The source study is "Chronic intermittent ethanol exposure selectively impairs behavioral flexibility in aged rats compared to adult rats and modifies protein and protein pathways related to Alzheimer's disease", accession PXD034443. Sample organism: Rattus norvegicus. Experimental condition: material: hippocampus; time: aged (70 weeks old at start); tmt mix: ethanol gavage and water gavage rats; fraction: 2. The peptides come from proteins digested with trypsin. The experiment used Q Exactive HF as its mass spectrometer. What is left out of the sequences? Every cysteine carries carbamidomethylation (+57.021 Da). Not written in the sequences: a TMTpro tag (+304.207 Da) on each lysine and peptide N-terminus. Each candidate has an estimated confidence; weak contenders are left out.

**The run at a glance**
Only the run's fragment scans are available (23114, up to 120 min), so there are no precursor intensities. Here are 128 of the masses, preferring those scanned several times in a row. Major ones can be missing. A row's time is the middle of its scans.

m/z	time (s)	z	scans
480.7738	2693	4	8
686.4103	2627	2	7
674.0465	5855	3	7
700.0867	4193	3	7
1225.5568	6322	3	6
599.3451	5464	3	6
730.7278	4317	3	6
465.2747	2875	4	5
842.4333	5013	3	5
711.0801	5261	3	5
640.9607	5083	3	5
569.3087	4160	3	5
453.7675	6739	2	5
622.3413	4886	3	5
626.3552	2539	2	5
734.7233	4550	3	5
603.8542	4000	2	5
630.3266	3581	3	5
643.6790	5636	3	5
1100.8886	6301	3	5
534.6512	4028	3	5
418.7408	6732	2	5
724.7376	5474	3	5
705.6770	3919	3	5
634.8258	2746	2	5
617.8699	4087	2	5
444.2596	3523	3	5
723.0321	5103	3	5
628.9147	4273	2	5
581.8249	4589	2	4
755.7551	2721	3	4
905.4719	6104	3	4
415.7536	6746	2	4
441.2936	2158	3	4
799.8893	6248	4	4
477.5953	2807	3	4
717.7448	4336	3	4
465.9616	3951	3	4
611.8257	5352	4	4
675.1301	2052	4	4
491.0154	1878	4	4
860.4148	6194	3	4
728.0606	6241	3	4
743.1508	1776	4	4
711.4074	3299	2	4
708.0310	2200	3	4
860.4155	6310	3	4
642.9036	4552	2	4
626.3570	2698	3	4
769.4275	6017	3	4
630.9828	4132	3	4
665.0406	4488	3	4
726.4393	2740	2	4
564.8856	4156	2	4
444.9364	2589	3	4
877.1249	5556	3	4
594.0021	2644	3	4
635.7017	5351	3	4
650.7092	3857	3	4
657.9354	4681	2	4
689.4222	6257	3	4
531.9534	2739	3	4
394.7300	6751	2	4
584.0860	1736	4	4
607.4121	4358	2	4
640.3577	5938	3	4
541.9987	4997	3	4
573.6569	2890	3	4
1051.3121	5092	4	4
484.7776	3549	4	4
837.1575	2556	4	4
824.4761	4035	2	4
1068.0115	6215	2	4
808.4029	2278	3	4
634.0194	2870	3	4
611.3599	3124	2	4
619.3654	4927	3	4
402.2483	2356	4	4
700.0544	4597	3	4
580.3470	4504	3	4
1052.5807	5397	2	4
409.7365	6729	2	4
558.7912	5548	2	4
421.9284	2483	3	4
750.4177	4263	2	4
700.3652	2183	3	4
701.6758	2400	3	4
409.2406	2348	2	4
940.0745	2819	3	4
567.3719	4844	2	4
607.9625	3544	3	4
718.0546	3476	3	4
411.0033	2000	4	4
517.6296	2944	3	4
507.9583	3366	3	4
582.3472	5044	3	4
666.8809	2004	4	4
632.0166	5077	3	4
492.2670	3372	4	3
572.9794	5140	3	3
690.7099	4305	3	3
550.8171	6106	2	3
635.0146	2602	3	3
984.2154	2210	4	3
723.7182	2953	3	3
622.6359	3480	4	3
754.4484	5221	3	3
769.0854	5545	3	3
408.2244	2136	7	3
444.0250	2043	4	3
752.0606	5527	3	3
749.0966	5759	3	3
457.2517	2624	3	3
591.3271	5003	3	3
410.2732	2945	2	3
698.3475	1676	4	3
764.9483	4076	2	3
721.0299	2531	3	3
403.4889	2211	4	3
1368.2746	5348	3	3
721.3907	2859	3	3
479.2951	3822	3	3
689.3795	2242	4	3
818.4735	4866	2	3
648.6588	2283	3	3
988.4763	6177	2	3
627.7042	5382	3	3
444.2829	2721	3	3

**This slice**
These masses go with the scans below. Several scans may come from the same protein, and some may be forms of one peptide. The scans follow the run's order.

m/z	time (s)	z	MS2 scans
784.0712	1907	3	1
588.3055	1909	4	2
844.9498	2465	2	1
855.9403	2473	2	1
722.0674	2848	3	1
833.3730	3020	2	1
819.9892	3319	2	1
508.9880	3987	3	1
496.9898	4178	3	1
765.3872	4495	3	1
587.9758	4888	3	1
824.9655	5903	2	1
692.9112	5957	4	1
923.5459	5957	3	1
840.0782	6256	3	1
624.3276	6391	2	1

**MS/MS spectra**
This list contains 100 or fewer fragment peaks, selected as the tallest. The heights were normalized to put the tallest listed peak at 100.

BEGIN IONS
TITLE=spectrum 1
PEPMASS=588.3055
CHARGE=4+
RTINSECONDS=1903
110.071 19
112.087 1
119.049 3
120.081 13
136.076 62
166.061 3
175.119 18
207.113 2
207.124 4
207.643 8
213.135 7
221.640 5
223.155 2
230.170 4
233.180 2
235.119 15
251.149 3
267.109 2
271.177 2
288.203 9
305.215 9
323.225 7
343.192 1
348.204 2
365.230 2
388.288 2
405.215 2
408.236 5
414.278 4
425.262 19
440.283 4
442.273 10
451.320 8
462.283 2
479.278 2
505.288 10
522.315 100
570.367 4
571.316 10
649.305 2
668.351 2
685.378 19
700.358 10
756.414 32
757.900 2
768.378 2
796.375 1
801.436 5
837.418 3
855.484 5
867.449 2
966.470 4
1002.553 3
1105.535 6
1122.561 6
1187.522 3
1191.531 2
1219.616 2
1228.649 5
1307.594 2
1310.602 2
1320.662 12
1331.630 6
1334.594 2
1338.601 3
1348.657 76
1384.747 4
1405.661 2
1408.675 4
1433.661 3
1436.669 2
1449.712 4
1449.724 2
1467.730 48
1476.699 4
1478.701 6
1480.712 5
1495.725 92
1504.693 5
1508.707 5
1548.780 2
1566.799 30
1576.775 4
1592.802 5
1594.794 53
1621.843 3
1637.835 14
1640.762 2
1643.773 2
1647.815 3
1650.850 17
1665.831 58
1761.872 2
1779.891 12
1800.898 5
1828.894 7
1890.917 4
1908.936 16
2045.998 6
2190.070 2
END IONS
Candidates:
1. HEEHERPEFVAYPHLR | 99%
What each peak is: 110.07: Imm-H, 112.09: Imm-R-NH3, 120.08: Imm-F, 136.08: Imm-Y, 175.12: y1, 207.12: int(PH-CO), 213.14: y3 2+, 221.64: b1 2+, 223.16: int(HL-CO), 235.12: int(PH), 251.15: int(HL), 267.11: int(EH), 271.18: y2-NH3, 288.20: y2, 305.22: cleaved tag, 343.19: y5 2+, 348.20: int(PHL), 408.24: y3-NH3, 414.28: a1, 425.26: y3, 442.27: b1, 505.29: y4-NH3, 522.32: y4, 571.32: b2, 668.35: y5-NH3, 685.38: y5, 700.36: b3, 756.41: y6, 837.42: b4, 855.48: y7, 1002.55: y8, 1105.54: b6-NH3, 1122.56: b6, 1219.62: b7, 1228.65: y10, 1320.66: a8, 1331.63: b8-NH3, 1348.66: b8, 1384.75: y11, 1467.73: a9, 1478.70: b9-NH3, 1495.73: b9, 1566.80: a10, 1576.78: b10-H2O, 1594.79: b10, 1637.84: a11, 1647.82: b11-H2O, 1650.85: y13, 1665.83: b11, 1761.87: y14-H2O, 1779.89: y14, 1800.90: a12, 1828.89: b12, 1890.92: y15-H2O, 1908.94: y15

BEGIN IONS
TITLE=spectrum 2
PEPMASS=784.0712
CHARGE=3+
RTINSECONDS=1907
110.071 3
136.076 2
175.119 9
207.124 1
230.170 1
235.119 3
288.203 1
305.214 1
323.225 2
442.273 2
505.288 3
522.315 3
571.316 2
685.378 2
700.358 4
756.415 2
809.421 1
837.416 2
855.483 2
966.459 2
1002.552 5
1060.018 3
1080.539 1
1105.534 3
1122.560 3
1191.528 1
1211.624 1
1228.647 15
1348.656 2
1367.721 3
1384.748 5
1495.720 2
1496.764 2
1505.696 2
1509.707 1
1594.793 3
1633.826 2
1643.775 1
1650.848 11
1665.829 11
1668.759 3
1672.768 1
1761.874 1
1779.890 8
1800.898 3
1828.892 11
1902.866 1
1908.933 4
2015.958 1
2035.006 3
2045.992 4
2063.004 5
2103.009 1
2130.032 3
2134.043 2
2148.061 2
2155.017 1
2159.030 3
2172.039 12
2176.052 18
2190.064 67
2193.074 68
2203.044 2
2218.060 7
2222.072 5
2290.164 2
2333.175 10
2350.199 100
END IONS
Same neutral mass as scan 1, at another charge and at about the same time. The peaks in common include scan 1's y6, y7, y8, y10, y11, y13, y14 and y15.
Candidates:
1. HEEHERPEFVAYPHLR | 99%
What each peak is: 110.07: Imm-H, 136.08: Imm-Y, 175.12: y1, 288.20: y2, 305.21: cleaved tag, 442.27: b1, 505.29: y4-NH3, 522.32: y4, 571.32: b2, 685.38: y5, 700.36: b3, 756.42: y6, 809.42: a4, 837.42: b4, 855.48: y7, 966.46: b5, 1002.55: y8, 1105.53: b6-NH3, 1122.56: b6, 1211.62: y10-NH3, 1228.65: y10, 1348.66: b8, 1367.72: y11-NH3, 1384.75: y11, 1495.72: b9, 1496.76: y12-NH3, 1594.79: b10, 1633.83: y13-NH3, 1650.85: y13, 1665.83: b11, 1761.87: y14-H2O, 1779.89: y14, 1800.90: a12, 1828.89: b12, 1908.93: y15, 2035.01: a14, 2045.99: b14-NH3, 2063.00: b14, 2350.20: p

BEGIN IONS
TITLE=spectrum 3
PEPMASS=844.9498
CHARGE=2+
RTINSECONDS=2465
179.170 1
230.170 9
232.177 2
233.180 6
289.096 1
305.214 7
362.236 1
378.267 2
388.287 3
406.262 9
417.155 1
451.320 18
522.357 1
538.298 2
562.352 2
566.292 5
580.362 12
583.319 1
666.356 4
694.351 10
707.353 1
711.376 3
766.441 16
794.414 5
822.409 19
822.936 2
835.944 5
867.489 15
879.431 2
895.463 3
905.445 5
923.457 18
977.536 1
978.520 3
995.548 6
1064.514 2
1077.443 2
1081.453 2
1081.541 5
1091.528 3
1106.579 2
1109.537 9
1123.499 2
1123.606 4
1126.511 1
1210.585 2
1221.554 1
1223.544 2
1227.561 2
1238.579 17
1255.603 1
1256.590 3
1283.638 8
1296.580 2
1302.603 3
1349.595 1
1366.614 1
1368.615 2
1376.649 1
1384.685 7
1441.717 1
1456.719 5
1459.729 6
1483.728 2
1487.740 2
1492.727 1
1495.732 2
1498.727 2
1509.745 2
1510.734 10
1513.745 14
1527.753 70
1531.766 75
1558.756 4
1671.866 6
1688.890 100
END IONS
Candidates:
1. TCQQTWEK | 99%
What each peak is: 305.21: cleaved tag, 378.27: a1, 406.26: b1, 417.16: int(CQQ), 451.32: y1, 538.30: a2, 562.35: y2-H2O, 566.29: b2, 580.36: y2, 666.36: a3, 694.35: b3, 766.44: y3, 794.41: a4, 822.41: b4, 835.94: p-H2O 2+, 867.49: y4, 895.46: a5, 905.45: b5-H2O, 923.46: b5, 977.54: y5-H2O, 978.52: y5-NH3, 995.55: y5, 1081.54: a6, 1091.53: b6-H2O, 1106.58: y6-NH3, 1109.54: b6, 1123.61: y6, 1210.59: a7, 1221.55: b7-NH3, 1238.58: b7, 1283.64: y7, 1688.89: p

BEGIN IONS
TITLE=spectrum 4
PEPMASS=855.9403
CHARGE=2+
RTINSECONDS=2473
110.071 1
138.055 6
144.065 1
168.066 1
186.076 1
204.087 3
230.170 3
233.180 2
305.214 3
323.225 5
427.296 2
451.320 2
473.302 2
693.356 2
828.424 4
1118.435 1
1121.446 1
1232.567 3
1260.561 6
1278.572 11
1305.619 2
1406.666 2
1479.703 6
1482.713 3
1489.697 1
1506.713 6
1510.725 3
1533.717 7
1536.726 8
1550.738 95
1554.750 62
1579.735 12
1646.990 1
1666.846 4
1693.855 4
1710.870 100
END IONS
Candidates: no reliable match

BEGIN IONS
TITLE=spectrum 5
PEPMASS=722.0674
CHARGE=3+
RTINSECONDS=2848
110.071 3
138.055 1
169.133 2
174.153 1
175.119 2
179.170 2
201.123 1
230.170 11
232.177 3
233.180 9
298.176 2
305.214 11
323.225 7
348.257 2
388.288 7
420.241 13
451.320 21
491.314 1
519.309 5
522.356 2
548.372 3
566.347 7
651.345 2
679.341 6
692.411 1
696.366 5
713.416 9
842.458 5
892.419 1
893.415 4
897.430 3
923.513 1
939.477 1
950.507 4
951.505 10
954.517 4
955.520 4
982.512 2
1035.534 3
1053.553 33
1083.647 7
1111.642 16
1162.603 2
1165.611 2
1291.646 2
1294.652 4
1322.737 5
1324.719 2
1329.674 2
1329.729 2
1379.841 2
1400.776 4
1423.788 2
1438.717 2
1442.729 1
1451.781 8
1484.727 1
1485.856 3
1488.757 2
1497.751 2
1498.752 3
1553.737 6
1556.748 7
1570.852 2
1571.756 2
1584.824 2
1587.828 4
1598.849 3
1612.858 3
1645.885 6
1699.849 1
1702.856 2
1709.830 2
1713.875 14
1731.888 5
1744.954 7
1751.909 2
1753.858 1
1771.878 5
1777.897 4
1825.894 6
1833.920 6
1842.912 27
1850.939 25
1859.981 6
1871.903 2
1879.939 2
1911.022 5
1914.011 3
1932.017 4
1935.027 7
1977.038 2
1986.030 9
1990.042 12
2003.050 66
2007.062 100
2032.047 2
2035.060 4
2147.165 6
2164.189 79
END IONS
Candidates:
1. DVCKPNEFDK | 99%
What each peak is: 305.21: cleaved tag, 420.24: b1, 451.32: y1, 491.31: a2, 519.31: b2, 566.35: y2, 651.35: a3, 679.34: b3, 692.41: int(VCK), 713.42: y3, 842.46: y4, 939.48: y5-NH3, 1035.53: y6-H2O, 1053.55: y6, 1083.65: a4, 1111.64: b4, 1322.74: b6, 1423.79: a7, 1451.78: b7, 1485.86: y7, 1570.85: a8, 1598.85: b8, 1645.89: y8, 1713.88: b9, 1744.95: y9, 2164.19: p

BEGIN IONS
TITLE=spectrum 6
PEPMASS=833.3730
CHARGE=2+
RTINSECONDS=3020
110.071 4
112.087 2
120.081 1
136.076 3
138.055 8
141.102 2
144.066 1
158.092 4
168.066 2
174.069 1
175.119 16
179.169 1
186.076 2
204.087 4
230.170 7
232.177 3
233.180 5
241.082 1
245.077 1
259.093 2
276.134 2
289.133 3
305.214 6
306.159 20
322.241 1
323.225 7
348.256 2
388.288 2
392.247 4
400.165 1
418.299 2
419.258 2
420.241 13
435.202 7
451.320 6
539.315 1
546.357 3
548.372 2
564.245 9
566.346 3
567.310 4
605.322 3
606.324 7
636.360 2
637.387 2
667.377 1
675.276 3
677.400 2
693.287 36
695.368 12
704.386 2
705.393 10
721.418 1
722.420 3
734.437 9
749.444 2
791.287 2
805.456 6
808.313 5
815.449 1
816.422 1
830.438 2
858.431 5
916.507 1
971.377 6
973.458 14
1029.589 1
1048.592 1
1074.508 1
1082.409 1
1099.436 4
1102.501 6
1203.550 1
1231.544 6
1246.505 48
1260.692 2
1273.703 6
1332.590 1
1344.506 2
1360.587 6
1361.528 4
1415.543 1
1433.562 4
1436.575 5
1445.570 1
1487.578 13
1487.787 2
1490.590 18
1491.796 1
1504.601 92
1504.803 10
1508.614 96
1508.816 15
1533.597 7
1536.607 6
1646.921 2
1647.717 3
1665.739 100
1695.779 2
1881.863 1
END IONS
Candidates:
1. DFQYN[+0.9840]EEEMR | 99%
What each peak is: 112.09: Imm-R-NH3, 120.08: Imm-F, 136.08: Imm-Y, 158.09: y1-NH3, 175.12: y1, 289.13: y2-NH3, 305.21: cleaved tag, 306.16: y2, 392.25: a1, 420.24: b1, 435.20: y3, 539.32: a2, 564.25: y4, 567.31: b2, 667.38: a3, 675.28: y5-H2O, 693.29: y5, 695.37: b3, 791.29: y6-NH3, 808.31: y6, 830.44: a4, 858.43: b4, 971.38: y7, 973.46: b5, 1074.51: a6, 1082.41: y8-NH3, 1099.44: y8, 1102.50: b6, 1203.55: a7, 1231.54: b7, 1246.51: y9, 1332.59: a8, 1360.59: b8, 1665.74: p

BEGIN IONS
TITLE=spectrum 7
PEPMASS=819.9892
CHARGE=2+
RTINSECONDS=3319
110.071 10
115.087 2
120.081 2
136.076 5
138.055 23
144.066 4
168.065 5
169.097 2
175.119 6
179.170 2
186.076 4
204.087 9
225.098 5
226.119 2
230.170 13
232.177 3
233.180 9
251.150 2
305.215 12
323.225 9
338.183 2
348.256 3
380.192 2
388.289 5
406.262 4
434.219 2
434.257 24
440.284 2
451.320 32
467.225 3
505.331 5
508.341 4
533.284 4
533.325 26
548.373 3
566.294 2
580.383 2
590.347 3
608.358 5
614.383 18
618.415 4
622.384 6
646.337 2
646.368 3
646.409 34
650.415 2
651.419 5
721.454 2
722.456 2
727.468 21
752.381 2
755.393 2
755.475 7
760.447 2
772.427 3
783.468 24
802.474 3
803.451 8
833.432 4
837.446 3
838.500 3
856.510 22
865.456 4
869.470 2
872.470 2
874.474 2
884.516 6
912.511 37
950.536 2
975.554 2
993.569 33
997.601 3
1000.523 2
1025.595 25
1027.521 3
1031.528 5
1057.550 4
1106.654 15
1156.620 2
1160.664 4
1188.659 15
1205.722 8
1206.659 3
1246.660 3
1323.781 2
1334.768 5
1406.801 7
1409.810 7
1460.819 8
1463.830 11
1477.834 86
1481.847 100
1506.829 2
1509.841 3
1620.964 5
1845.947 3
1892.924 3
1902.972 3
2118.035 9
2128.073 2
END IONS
Candidates:
1. EVLHELYK | 99%
What each peak is: 110.07: Imm-H, 136.08: Imm-Y, 251.15: int(LH), 305.22: cleaved tag, 380.19: int(LHE), 406.26: a1, 434.26: b1, 451.32: y1, 505.33: a2, 533.33: b2, 614.38: y2, 618.42: a3, 646.41: b3, 727.47: y3, 755.48: a4, 783.47: b4, 838.50: y4-H2O, 856.51: y4, 884.52: a5, 912.51: b5, 975.55: y5-H2O, 993.57: y5, 997.60: a6, 1025.60: b6, 1106.65: y6, 1160.66: a7, 1188.66: b7, 1205.72: y7

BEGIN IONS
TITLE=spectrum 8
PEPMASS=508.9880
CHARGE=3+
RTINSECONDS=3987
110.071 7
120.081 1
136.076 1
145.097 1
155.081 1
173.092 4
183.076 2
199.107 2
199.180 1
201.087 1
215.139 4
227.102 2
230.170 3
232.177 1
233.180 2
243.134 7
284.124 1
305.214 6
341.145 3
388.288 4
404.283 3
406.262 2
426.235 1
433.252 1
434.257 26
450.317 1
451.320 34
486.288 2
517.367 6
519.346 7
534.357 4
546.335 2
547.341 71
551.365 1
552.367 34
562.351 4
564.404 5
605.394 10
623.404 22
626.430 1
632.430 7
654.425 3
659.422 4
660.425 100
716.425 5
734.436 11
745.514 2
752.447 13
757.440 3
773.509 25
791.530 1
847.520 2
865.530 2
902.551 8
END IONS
Candidates:
1. EIIIEATK | 99%
What each peak is: 145.10: int(AT-CO), 155.08: int(AT-H2O), 173.09: int(AT), 183.08: int(EA-H2O), 201.09: int(EA), 215.14: int(IE-CO), 243.13: int(IE), 305.21: cleaved tag, 406.26: a1, 434.26: b1, 451.32: y1, 519.35: a2, 534.36: y2-H2O, 547.34: b2, 552.37: y2, 605.39: y3-H2O, 623.40: y3, 632.43: a3, 660.43: b3, 734.44: y4-H2O, 745.51: a4, 752.45: y4, 773.51: b4, 847.52: y5-H2O, 865.53: y5, 902.55: b5

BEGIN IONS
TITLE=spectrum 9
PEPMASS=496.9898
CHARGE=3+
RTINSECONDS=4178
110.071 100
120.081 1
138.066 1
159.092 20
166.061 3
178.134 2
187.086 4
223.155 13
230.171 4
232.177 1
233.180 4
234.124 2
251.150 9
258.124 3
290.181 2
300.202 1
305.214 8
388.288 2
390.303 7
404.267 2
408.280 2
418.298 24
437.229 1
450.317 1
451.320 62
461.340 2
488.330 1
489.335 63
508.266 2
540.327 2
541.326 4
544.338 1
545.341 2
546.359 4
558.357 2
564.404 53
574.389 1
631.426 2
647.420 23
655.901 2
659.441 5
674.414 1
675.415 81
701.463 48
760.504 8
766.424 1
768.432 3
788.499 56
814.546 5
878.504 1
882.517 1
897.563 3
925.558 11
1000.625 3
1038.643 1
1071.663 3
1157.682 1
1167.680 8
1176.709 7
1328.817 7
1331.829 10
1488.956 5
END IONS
Candidates:
1. IAWIHIK | 99%
What each peak is: 110.07: Imm-H, 159.09: Imm-W, 223.16: int(IH-CO), 251.15: int(IH), 258.12: int(AW), 305.21: cleaved tag, 390.30: a1, 418.30: b1, 437.23: int(WIH), 451.32: y1, 461.34: a2, 489.34: b2, 508.27: int(AWIH), 564.40: y2, 647.42: a3, 675.42: b3, 701.46: y3, 760.50: a4, 788.50: b4, 814.55: y4, 897.56: a5, 925.56: b5, 1000.63: y5, 1038.64: b6, 1071.66: y6, 1488.96: p

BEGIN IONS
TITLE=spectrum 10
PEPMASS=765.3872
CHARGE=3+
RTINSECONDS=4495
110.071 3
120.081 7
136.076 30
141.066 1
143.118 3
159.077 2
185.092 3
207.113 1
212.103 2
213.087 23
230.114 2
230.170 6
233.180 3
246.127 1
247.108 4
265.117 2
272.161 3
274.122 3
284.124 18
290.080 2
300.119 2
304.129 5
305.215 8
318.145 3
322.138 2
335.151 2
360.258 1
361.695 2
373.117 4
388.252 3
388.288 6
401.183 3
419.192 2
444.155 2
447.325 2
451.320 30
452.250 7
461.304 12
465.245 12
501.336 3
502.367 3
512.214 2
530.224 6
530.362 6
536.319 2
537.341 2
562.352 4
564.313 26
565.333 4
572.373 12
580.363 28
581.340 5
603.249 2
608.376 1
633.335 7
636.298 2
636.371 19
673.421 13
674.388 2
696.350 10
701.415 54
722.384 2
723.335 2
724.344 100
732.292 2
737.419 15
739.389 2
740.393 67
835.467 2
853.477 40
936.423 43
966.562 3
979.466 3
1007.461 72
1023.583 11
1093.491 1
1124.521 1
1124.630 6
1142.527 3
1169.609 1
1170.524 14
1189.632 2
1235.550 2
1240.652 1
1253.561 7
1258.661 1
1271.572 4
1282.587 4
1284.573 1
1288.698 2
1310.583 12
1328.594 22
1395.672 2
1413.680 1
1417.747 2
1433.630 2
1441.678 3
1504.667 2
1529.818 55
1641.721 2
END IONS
Candidates:
1. CVCPDAYTGILCEK | 99%
What each peak is: 136.08: Imm-Y, 141.07: int(TG-H2O), 159.08: int(TG), 185.09: int(PD-CO), 213.09: int(PD), 246.13: int(LC-CO), 247.11: int(YT-H2O), 265.12: int(YT), 272.16: int(TGI), 274.12: int(LC), 284.12: int(PDA), 290.08: int(CE), 304.13: int(YTG-H2O), 305.22: cleaved tag, 322.14: int(YTG), 361.70: y3-H2O 2+, 373.12: int(CPD), 444.16: int(CPDA), 451.32: y1, 465.25: b1, 536.32: a2, 562.35: y2-H2O, 564.31: b2, 580.36: y2, 696.35: a3, 722.38: y3-H2O, 724.34: b3, 740.39: y3, 835.47: y4-H2O, 853.48: y4, 936.42: b5, 966.56: y5, 979.47: a6, 1007.46: b6, 1023.58: y6, 1124.63: y7, 1142.53: a7, 1170.52: b7, 1253.56: b8-H2O, 1271.57: b8, 1310.58: b9-H2O, 1328.59: b9, 1413.68: a10, 1441.68: b10

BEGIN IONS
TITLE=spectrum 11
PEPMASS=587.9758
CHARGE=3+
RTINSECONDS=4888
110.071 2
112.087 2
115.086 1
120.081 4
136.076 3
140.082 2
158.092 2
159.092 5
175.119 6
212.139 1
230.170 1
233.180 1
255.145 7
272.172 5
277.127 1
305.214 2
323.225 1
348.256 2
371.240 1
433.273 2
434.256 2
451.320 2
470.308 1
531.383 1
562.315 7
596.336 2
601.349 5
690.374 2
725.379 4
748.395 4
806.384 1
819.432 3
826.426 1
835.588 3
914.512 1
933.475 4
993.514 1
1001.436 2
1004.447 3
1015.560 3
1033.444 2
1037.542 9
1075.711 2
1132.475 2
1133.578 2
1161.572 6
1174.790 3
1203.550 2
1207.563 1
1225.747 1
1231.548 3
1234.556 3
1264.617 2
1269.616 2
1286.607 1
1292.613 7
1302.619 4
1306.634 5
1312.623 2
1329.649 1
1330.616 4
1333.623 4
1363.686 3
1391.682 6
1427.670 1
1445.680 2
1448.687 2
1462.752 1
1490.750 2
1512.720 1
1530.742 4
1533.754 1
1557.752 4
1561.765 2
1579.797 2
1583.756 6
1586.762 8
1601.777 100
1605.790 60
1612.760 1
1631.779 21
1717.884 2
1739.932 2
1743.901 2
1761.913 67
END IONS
Candidates:
1. QYETLAEMVVPR plus a sodium ion in place of a proton (+21.982 Da), site not determined | 40%
What each peak is: 112.09: Imm-R-NH3, 136.08: Imm-Y, 158.09: y1-NH3, 175.12: y1, 255.15: y2-NH3, 272.17: y2, 305.21: cleaved tag, 371.24: y3, 433.27: b1, 470.31: y4, 596.34: b2, 601.35: y5, 914.51: y8, 1015.56: y9, 1133.58: a7, 1161.57: b7, 1264.62: a8, 1292.61: b8, 1312.62: y11-NH3, 1329.65: y11, 1363.69: a9, 1391.68: b9, 1462.75: a10, 1490.75: b10, 1761.91: p

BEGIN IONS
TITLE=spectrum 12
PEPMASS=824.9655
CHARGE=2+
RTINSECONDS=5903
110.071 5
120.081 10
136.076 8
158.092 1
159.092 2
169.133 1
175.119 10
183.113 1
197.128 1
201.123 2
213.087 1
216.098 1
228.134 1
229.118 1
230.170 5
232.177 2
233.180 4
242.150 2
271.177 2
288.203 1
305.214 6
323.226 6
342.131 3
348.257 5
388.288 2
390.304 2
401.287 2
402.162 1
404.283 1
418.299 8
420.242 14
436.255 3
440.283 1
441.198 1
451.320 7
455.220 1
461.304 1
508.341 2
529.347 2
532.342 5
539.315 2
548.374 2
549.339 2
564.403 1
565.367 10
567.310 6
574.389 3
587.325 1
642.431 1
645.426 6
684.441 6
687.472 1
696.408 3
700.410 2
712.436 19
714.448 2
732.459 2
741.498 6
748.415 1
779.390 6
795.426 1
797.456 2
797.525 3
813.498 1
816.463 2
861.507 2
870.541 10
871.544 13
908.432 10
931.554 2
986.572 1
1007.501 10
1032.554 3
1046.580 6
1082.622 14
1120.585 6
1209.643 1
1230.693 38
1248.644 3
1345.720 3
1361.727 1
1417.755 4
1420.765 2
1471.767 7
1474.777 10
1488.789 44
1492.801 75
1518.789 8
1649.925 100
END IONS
Candidates:
1. DFPDEVLQLIR | 99%
What each peak is: 120.08: Imm-F, 158.09: y1-NH3, 175.12: y1, 271.18: y2-NH3, 288.20: y2, 305.21: cleaved tag, 401.29: y3, 420.24: b1, 529.35: y4, 539.32: a2, 567.31: b2, 642.43: y5, 741.50: y6, 779.39: b4, 870.54: y7, 908.43: b5, 1007.50: b6, 1082.62: y9, 1120.59: b7, 1248.64: b8, 1361.73: b9

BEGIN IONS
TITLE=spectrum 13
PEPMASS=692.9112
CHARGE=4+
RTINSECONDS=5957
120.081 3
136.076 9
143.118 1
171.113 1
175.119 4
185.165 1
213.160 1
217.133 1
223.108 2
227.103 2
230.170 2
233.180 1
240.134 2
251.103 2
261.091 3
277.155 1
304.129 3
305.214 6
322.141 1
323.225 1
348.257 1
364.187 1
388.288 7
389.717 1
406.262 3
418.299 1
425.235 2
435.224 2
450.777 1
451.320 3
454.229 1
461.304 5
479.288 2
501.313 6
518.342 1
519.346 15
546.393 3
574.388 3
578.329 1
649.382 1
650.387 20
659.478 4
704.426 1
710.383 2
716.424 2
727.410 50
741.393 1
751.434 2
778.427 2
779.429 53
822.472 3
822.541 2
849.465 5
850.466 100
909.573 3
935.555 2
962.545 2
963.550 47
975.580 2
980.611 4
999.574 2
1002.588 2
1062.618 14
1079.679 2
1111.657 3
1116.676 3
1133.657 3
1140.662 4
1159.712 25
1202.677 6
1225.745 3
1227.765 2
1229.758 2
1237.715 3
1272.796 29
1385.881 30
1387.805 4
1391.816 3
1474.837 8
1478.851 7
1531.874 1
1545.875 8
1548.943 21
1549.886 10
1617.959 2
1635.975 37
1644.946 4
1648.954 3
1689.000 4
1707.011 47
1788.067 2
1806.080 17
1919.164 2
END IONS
Candidates:
1. TLMEALVASYLIKPEVQVR | 99%
What each peak is: 136.08: Imm-Y, 143.12: int(VA-CO), 171.11: int(VA), 175.12: y1, 185.17: int(LV-CO), 213.16: int(LV), 223.11: int(SY-CO), 227.10: int(PE), 251.10: int(SY), 261.09: int(ME), 277.16: int(YL), 304.13: int(ASY-H2O), 305.21: cleaved tag, 322.14: int(ASY), 364.19: int(SYL), 406.26: b1, 435.22: int(ASYL), 454.23: int(PEVQ), 501.31: y4, 519.35: b2, 546.39: int(IK), 650.39: b3, 659.48: int(LIK), 710.38: y6-NH3, 727.41: y6, 751.43: a4, 779.43: b4, 822.47: a5, 822.54: int(YLIK), 850.47: b5, 935.56: a6, 963.55: b6, 1062.62: b7, 1133.66: b8, 1159.71: y7, 1202.68: b9-H2O, 1272.80: y8, 1385.88: y9, 1548.94: y10, 1617.96: y11-H2O, 1635.98: y11, 1689.00: y12-H2O, 1707.01: y12, 1788.07: y13-H2O, 1806.08: y13, 1919.16: y14

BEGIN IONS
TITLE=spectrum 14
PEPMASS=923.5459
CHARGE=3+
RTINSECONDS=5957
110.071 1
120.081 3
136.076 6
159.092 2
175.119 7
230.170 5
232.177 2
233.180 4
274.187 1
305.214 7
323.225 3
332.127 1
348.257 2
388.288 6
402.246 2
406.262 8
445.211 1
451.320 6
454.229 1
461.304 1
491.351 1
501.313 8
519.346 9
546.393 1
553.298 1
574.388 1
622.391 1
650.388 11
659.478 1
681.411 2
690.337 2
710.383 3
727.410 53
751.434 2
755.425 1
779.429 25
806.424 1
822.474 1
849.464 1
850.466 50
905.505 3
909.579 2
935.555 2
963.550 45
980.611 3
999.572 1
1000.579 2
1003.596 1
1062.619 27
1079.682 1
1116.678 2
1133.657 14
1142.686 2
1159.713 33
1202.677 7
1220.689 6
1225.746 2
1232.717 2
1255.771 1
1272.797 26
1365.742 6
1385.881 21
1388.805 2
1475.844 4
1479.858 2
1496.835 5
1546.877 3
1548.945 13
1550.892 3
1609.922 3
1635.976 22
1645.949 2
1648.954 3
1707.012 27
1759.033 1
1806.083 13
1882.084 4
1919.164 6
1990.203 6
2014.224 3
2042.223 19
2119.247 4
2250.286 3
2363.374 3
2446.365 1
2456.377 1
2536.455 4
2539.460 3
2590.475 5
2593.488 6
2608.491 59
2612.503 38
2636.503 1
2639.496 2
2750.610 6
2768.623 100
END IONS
Same neutral mass as scan 13, at another charge and at about the same time. Shared peaks include that scan's y7, y8, y9, y10, y11, y12, y13 and y14.
Candidates:
1. TLMEALVASYLIKPEVQVR | 99%
What each peak is: 136.08: Imm-Y, 175.12: y1, 274.19: y2, 305.21: cleaved tag, 332.13: int(MEA), 402.25: y3, 406.26: b1, 445.21: int(LMEA), 454.23: int(PEVQ), 491.35: a2, 501.31: y4, 519.35: b2, 546.39: int(IK), 553.30: int(PEVQV), 622.39: a3, 650.39: b3, 659.48: int(LIK), 710.38: y6-NH3, 727.41: y6, 751.43: a4, 779.43: b4, 822.47: a5, 850.47: b5, 935.56: a6, 963.55: b6, 1062.62: b7, 1133.66: b8, 1142.69: y7-NH3, 1159.71: y7, 1202.68: b9-H2O, 1220.69: b9, 1255.77: y8-NH3, 1272.80: y8, 1365.74: b10-H2O, 1385.88: y9, 1496.84: b11, 1548.95: y10, 1609.92: b12, 1635.98: y11, 1707.01: y12, 1806.08: y13, 1919.16: y14, 1990.20: y15, 2014.22: a13, 2042.22: b13, 2119.25: y16, 2250.29: y17, 2363.37: y18, 2768.62: p

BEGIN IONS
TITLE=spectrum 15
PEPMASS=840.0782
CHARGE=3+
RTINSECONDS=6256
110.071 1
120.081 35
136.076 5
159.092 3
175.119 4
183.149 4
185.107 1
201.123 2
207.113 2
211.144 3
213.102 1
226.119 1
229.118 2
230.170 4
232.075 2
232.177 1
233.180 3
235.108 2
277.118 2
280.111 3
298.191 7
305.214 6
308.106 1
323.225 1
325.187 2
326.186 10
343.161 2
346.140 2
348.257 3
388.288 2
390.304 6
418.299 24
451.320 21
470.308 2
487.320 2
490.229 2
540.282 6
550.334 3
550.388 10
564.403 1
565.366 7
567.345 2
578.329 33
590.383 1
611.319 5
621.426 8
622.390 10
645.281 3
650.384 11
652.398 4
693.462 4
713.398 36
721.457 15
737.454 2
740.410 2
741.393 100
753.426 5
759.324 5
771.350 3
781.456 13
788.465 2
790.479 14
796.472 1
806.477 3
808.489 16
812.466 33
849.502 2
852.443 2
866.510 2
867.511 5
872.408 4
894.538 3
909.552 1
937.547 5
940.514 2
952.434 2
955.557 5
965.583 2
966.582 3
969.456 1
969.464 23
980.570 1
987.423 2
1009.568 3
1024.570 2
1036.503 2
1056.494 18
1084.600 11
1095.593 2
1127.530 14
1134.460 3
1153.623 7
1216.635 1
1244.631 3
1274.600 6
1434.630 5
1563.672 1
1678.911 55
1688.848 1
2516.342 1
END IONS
Candidates:
1. LFGVSFECFASPLNCYFR | 99%
What each peak is: 120.08: Imm-F, 136.08: Imm-Y, 175.12: y1, 305.21: cleaved tag, 325.19: int(PLN), 390.30: a1, 418.30: b1, 565.37: b2, 622.39: b3, 645.28: y4, 693.46: a4, 721.46: b4, 759.32: y5, 790.48: b5-H2O, 808.49: b5, 872.41: y6, 937.55: b6-H2O, 952.43: y7-NH3, 955.56: b6, 969.46: y7, 1056.49: y8, 1084.60: b7, 1127.53: y9, 1216.64: a8, 1244.63: b8, 1274.60: y10, 1434.63: y11, 1563.67: y12

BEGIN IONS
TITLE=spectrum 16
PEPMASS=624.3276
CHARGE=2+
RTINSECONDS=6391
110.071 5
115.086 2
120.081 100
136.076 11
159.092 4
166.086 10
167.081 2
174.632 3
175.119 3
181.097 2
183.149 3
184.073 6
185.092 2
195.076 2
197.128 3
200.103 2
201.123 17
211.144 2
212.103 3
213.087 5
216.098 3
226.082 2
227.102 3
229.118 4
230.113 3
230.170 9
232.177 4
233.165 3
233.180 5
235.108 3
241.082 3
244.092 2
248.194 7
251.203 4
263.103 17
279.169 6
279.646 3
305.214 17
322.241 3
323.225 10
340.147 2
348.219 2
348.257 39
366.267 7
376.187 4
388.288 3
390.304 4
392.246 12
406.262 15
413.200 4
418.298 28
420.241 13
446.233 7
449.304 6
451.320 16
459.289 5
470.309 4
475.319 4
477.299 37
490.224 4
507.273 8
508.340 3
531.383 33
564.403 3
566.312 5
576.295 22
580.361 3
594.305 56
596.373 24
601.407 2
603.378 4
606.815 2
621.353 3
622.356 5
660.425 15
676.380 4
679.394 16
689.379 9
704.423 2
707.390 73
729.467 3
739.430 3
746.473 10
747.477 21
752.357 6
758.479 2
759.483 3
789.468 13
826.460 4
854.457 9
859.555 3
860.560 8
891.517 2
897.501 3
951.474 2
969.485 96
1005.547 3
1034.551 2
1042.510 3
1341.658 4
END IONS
Candidates:
1. DSSLFDIF | 99%
What each peak is: 120.08: Imm-F, 166.09: y1, 201.12: int(SL), 229.12: int(DI), 235.11: int(FD-CO), 263.10: int(FD), 279.17: y2, 305.21: cleaved tag, 376.19: y3-H2O, 392.25: a1, 420.24: b1, 507.27: b2, 566.31: a3, 576.30: b3-H2O, 594.31: b3, 679.39: a4, 689.38: b4-H2O, 707.39: b4, 826.46: a5, 854.46: b5, 951.47: b6-H2O, 969.49: b6

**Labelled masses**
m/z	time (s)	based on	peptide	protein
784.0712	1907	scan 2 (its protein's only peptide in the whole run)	HEEHERPEFVAYPHLR	Cox6a1 (rests on one peptide)
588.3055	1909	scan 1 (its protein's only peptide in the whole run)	HEEHERPEFVAYPHLR	Cox6a1 (rests on one peptide)
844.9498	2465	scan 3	TCQQTWEK	Atp6v1c1
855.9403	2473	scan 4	unknown	-
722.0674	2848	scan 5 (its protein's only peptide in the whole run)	DVCKPNEFDK	Shroom2 (rests on one peptide)
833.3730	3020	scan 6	DFQYN[+0.9840]EEEMR	Atp6v1c1
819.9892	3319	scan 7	EVLHELYK	Atp6v1c1
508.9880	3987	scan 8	EIIIEATK	Exoc8
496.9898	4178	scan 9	IAWIHIK	Atp6v1c1 (or a close relative)
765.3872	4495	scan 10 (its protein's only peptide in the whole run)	CVCPDAYTGILCEK	Ntng1 (rests on one peptide)
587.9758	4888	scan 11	QYETLAEMVVPR, carrying a sodium ion in place of a proton (+21.982 Da) at an undetermined site (only a guess)	Atp6v1c1, if the peptide is right
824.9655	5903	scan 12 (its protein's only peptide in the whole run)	DFPDEVLQLIR	Cdk5rap1 (rests on one peptide)
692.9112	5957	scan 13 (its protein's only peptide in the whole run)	TLMEALVASYLIKPEVQVR	Ecpas (rests on one peptide)
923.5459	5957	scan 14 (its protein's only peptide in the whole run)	TLMEALVASYLIKPEVQVR	Ecpas (rests on one peptide)
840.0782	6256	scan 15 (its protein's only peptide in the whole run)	LFGVSFECFASPLNCYFR	Pcif1 (rests on one peptide)
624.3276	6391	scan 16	DSSLFDIF	Xpo7

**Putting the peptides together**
- Scans 3, 6, 7 and 9: 4 peptides of V-type proton ATPase subunit C 1 (Atp6v1c1, Q5FVI6). These scans cover residues 14-21, 250-259, 292-298 and 333-340 of its 382 residues. 1 of the peptides could also come from a close relative. Scan 11 may belong here too.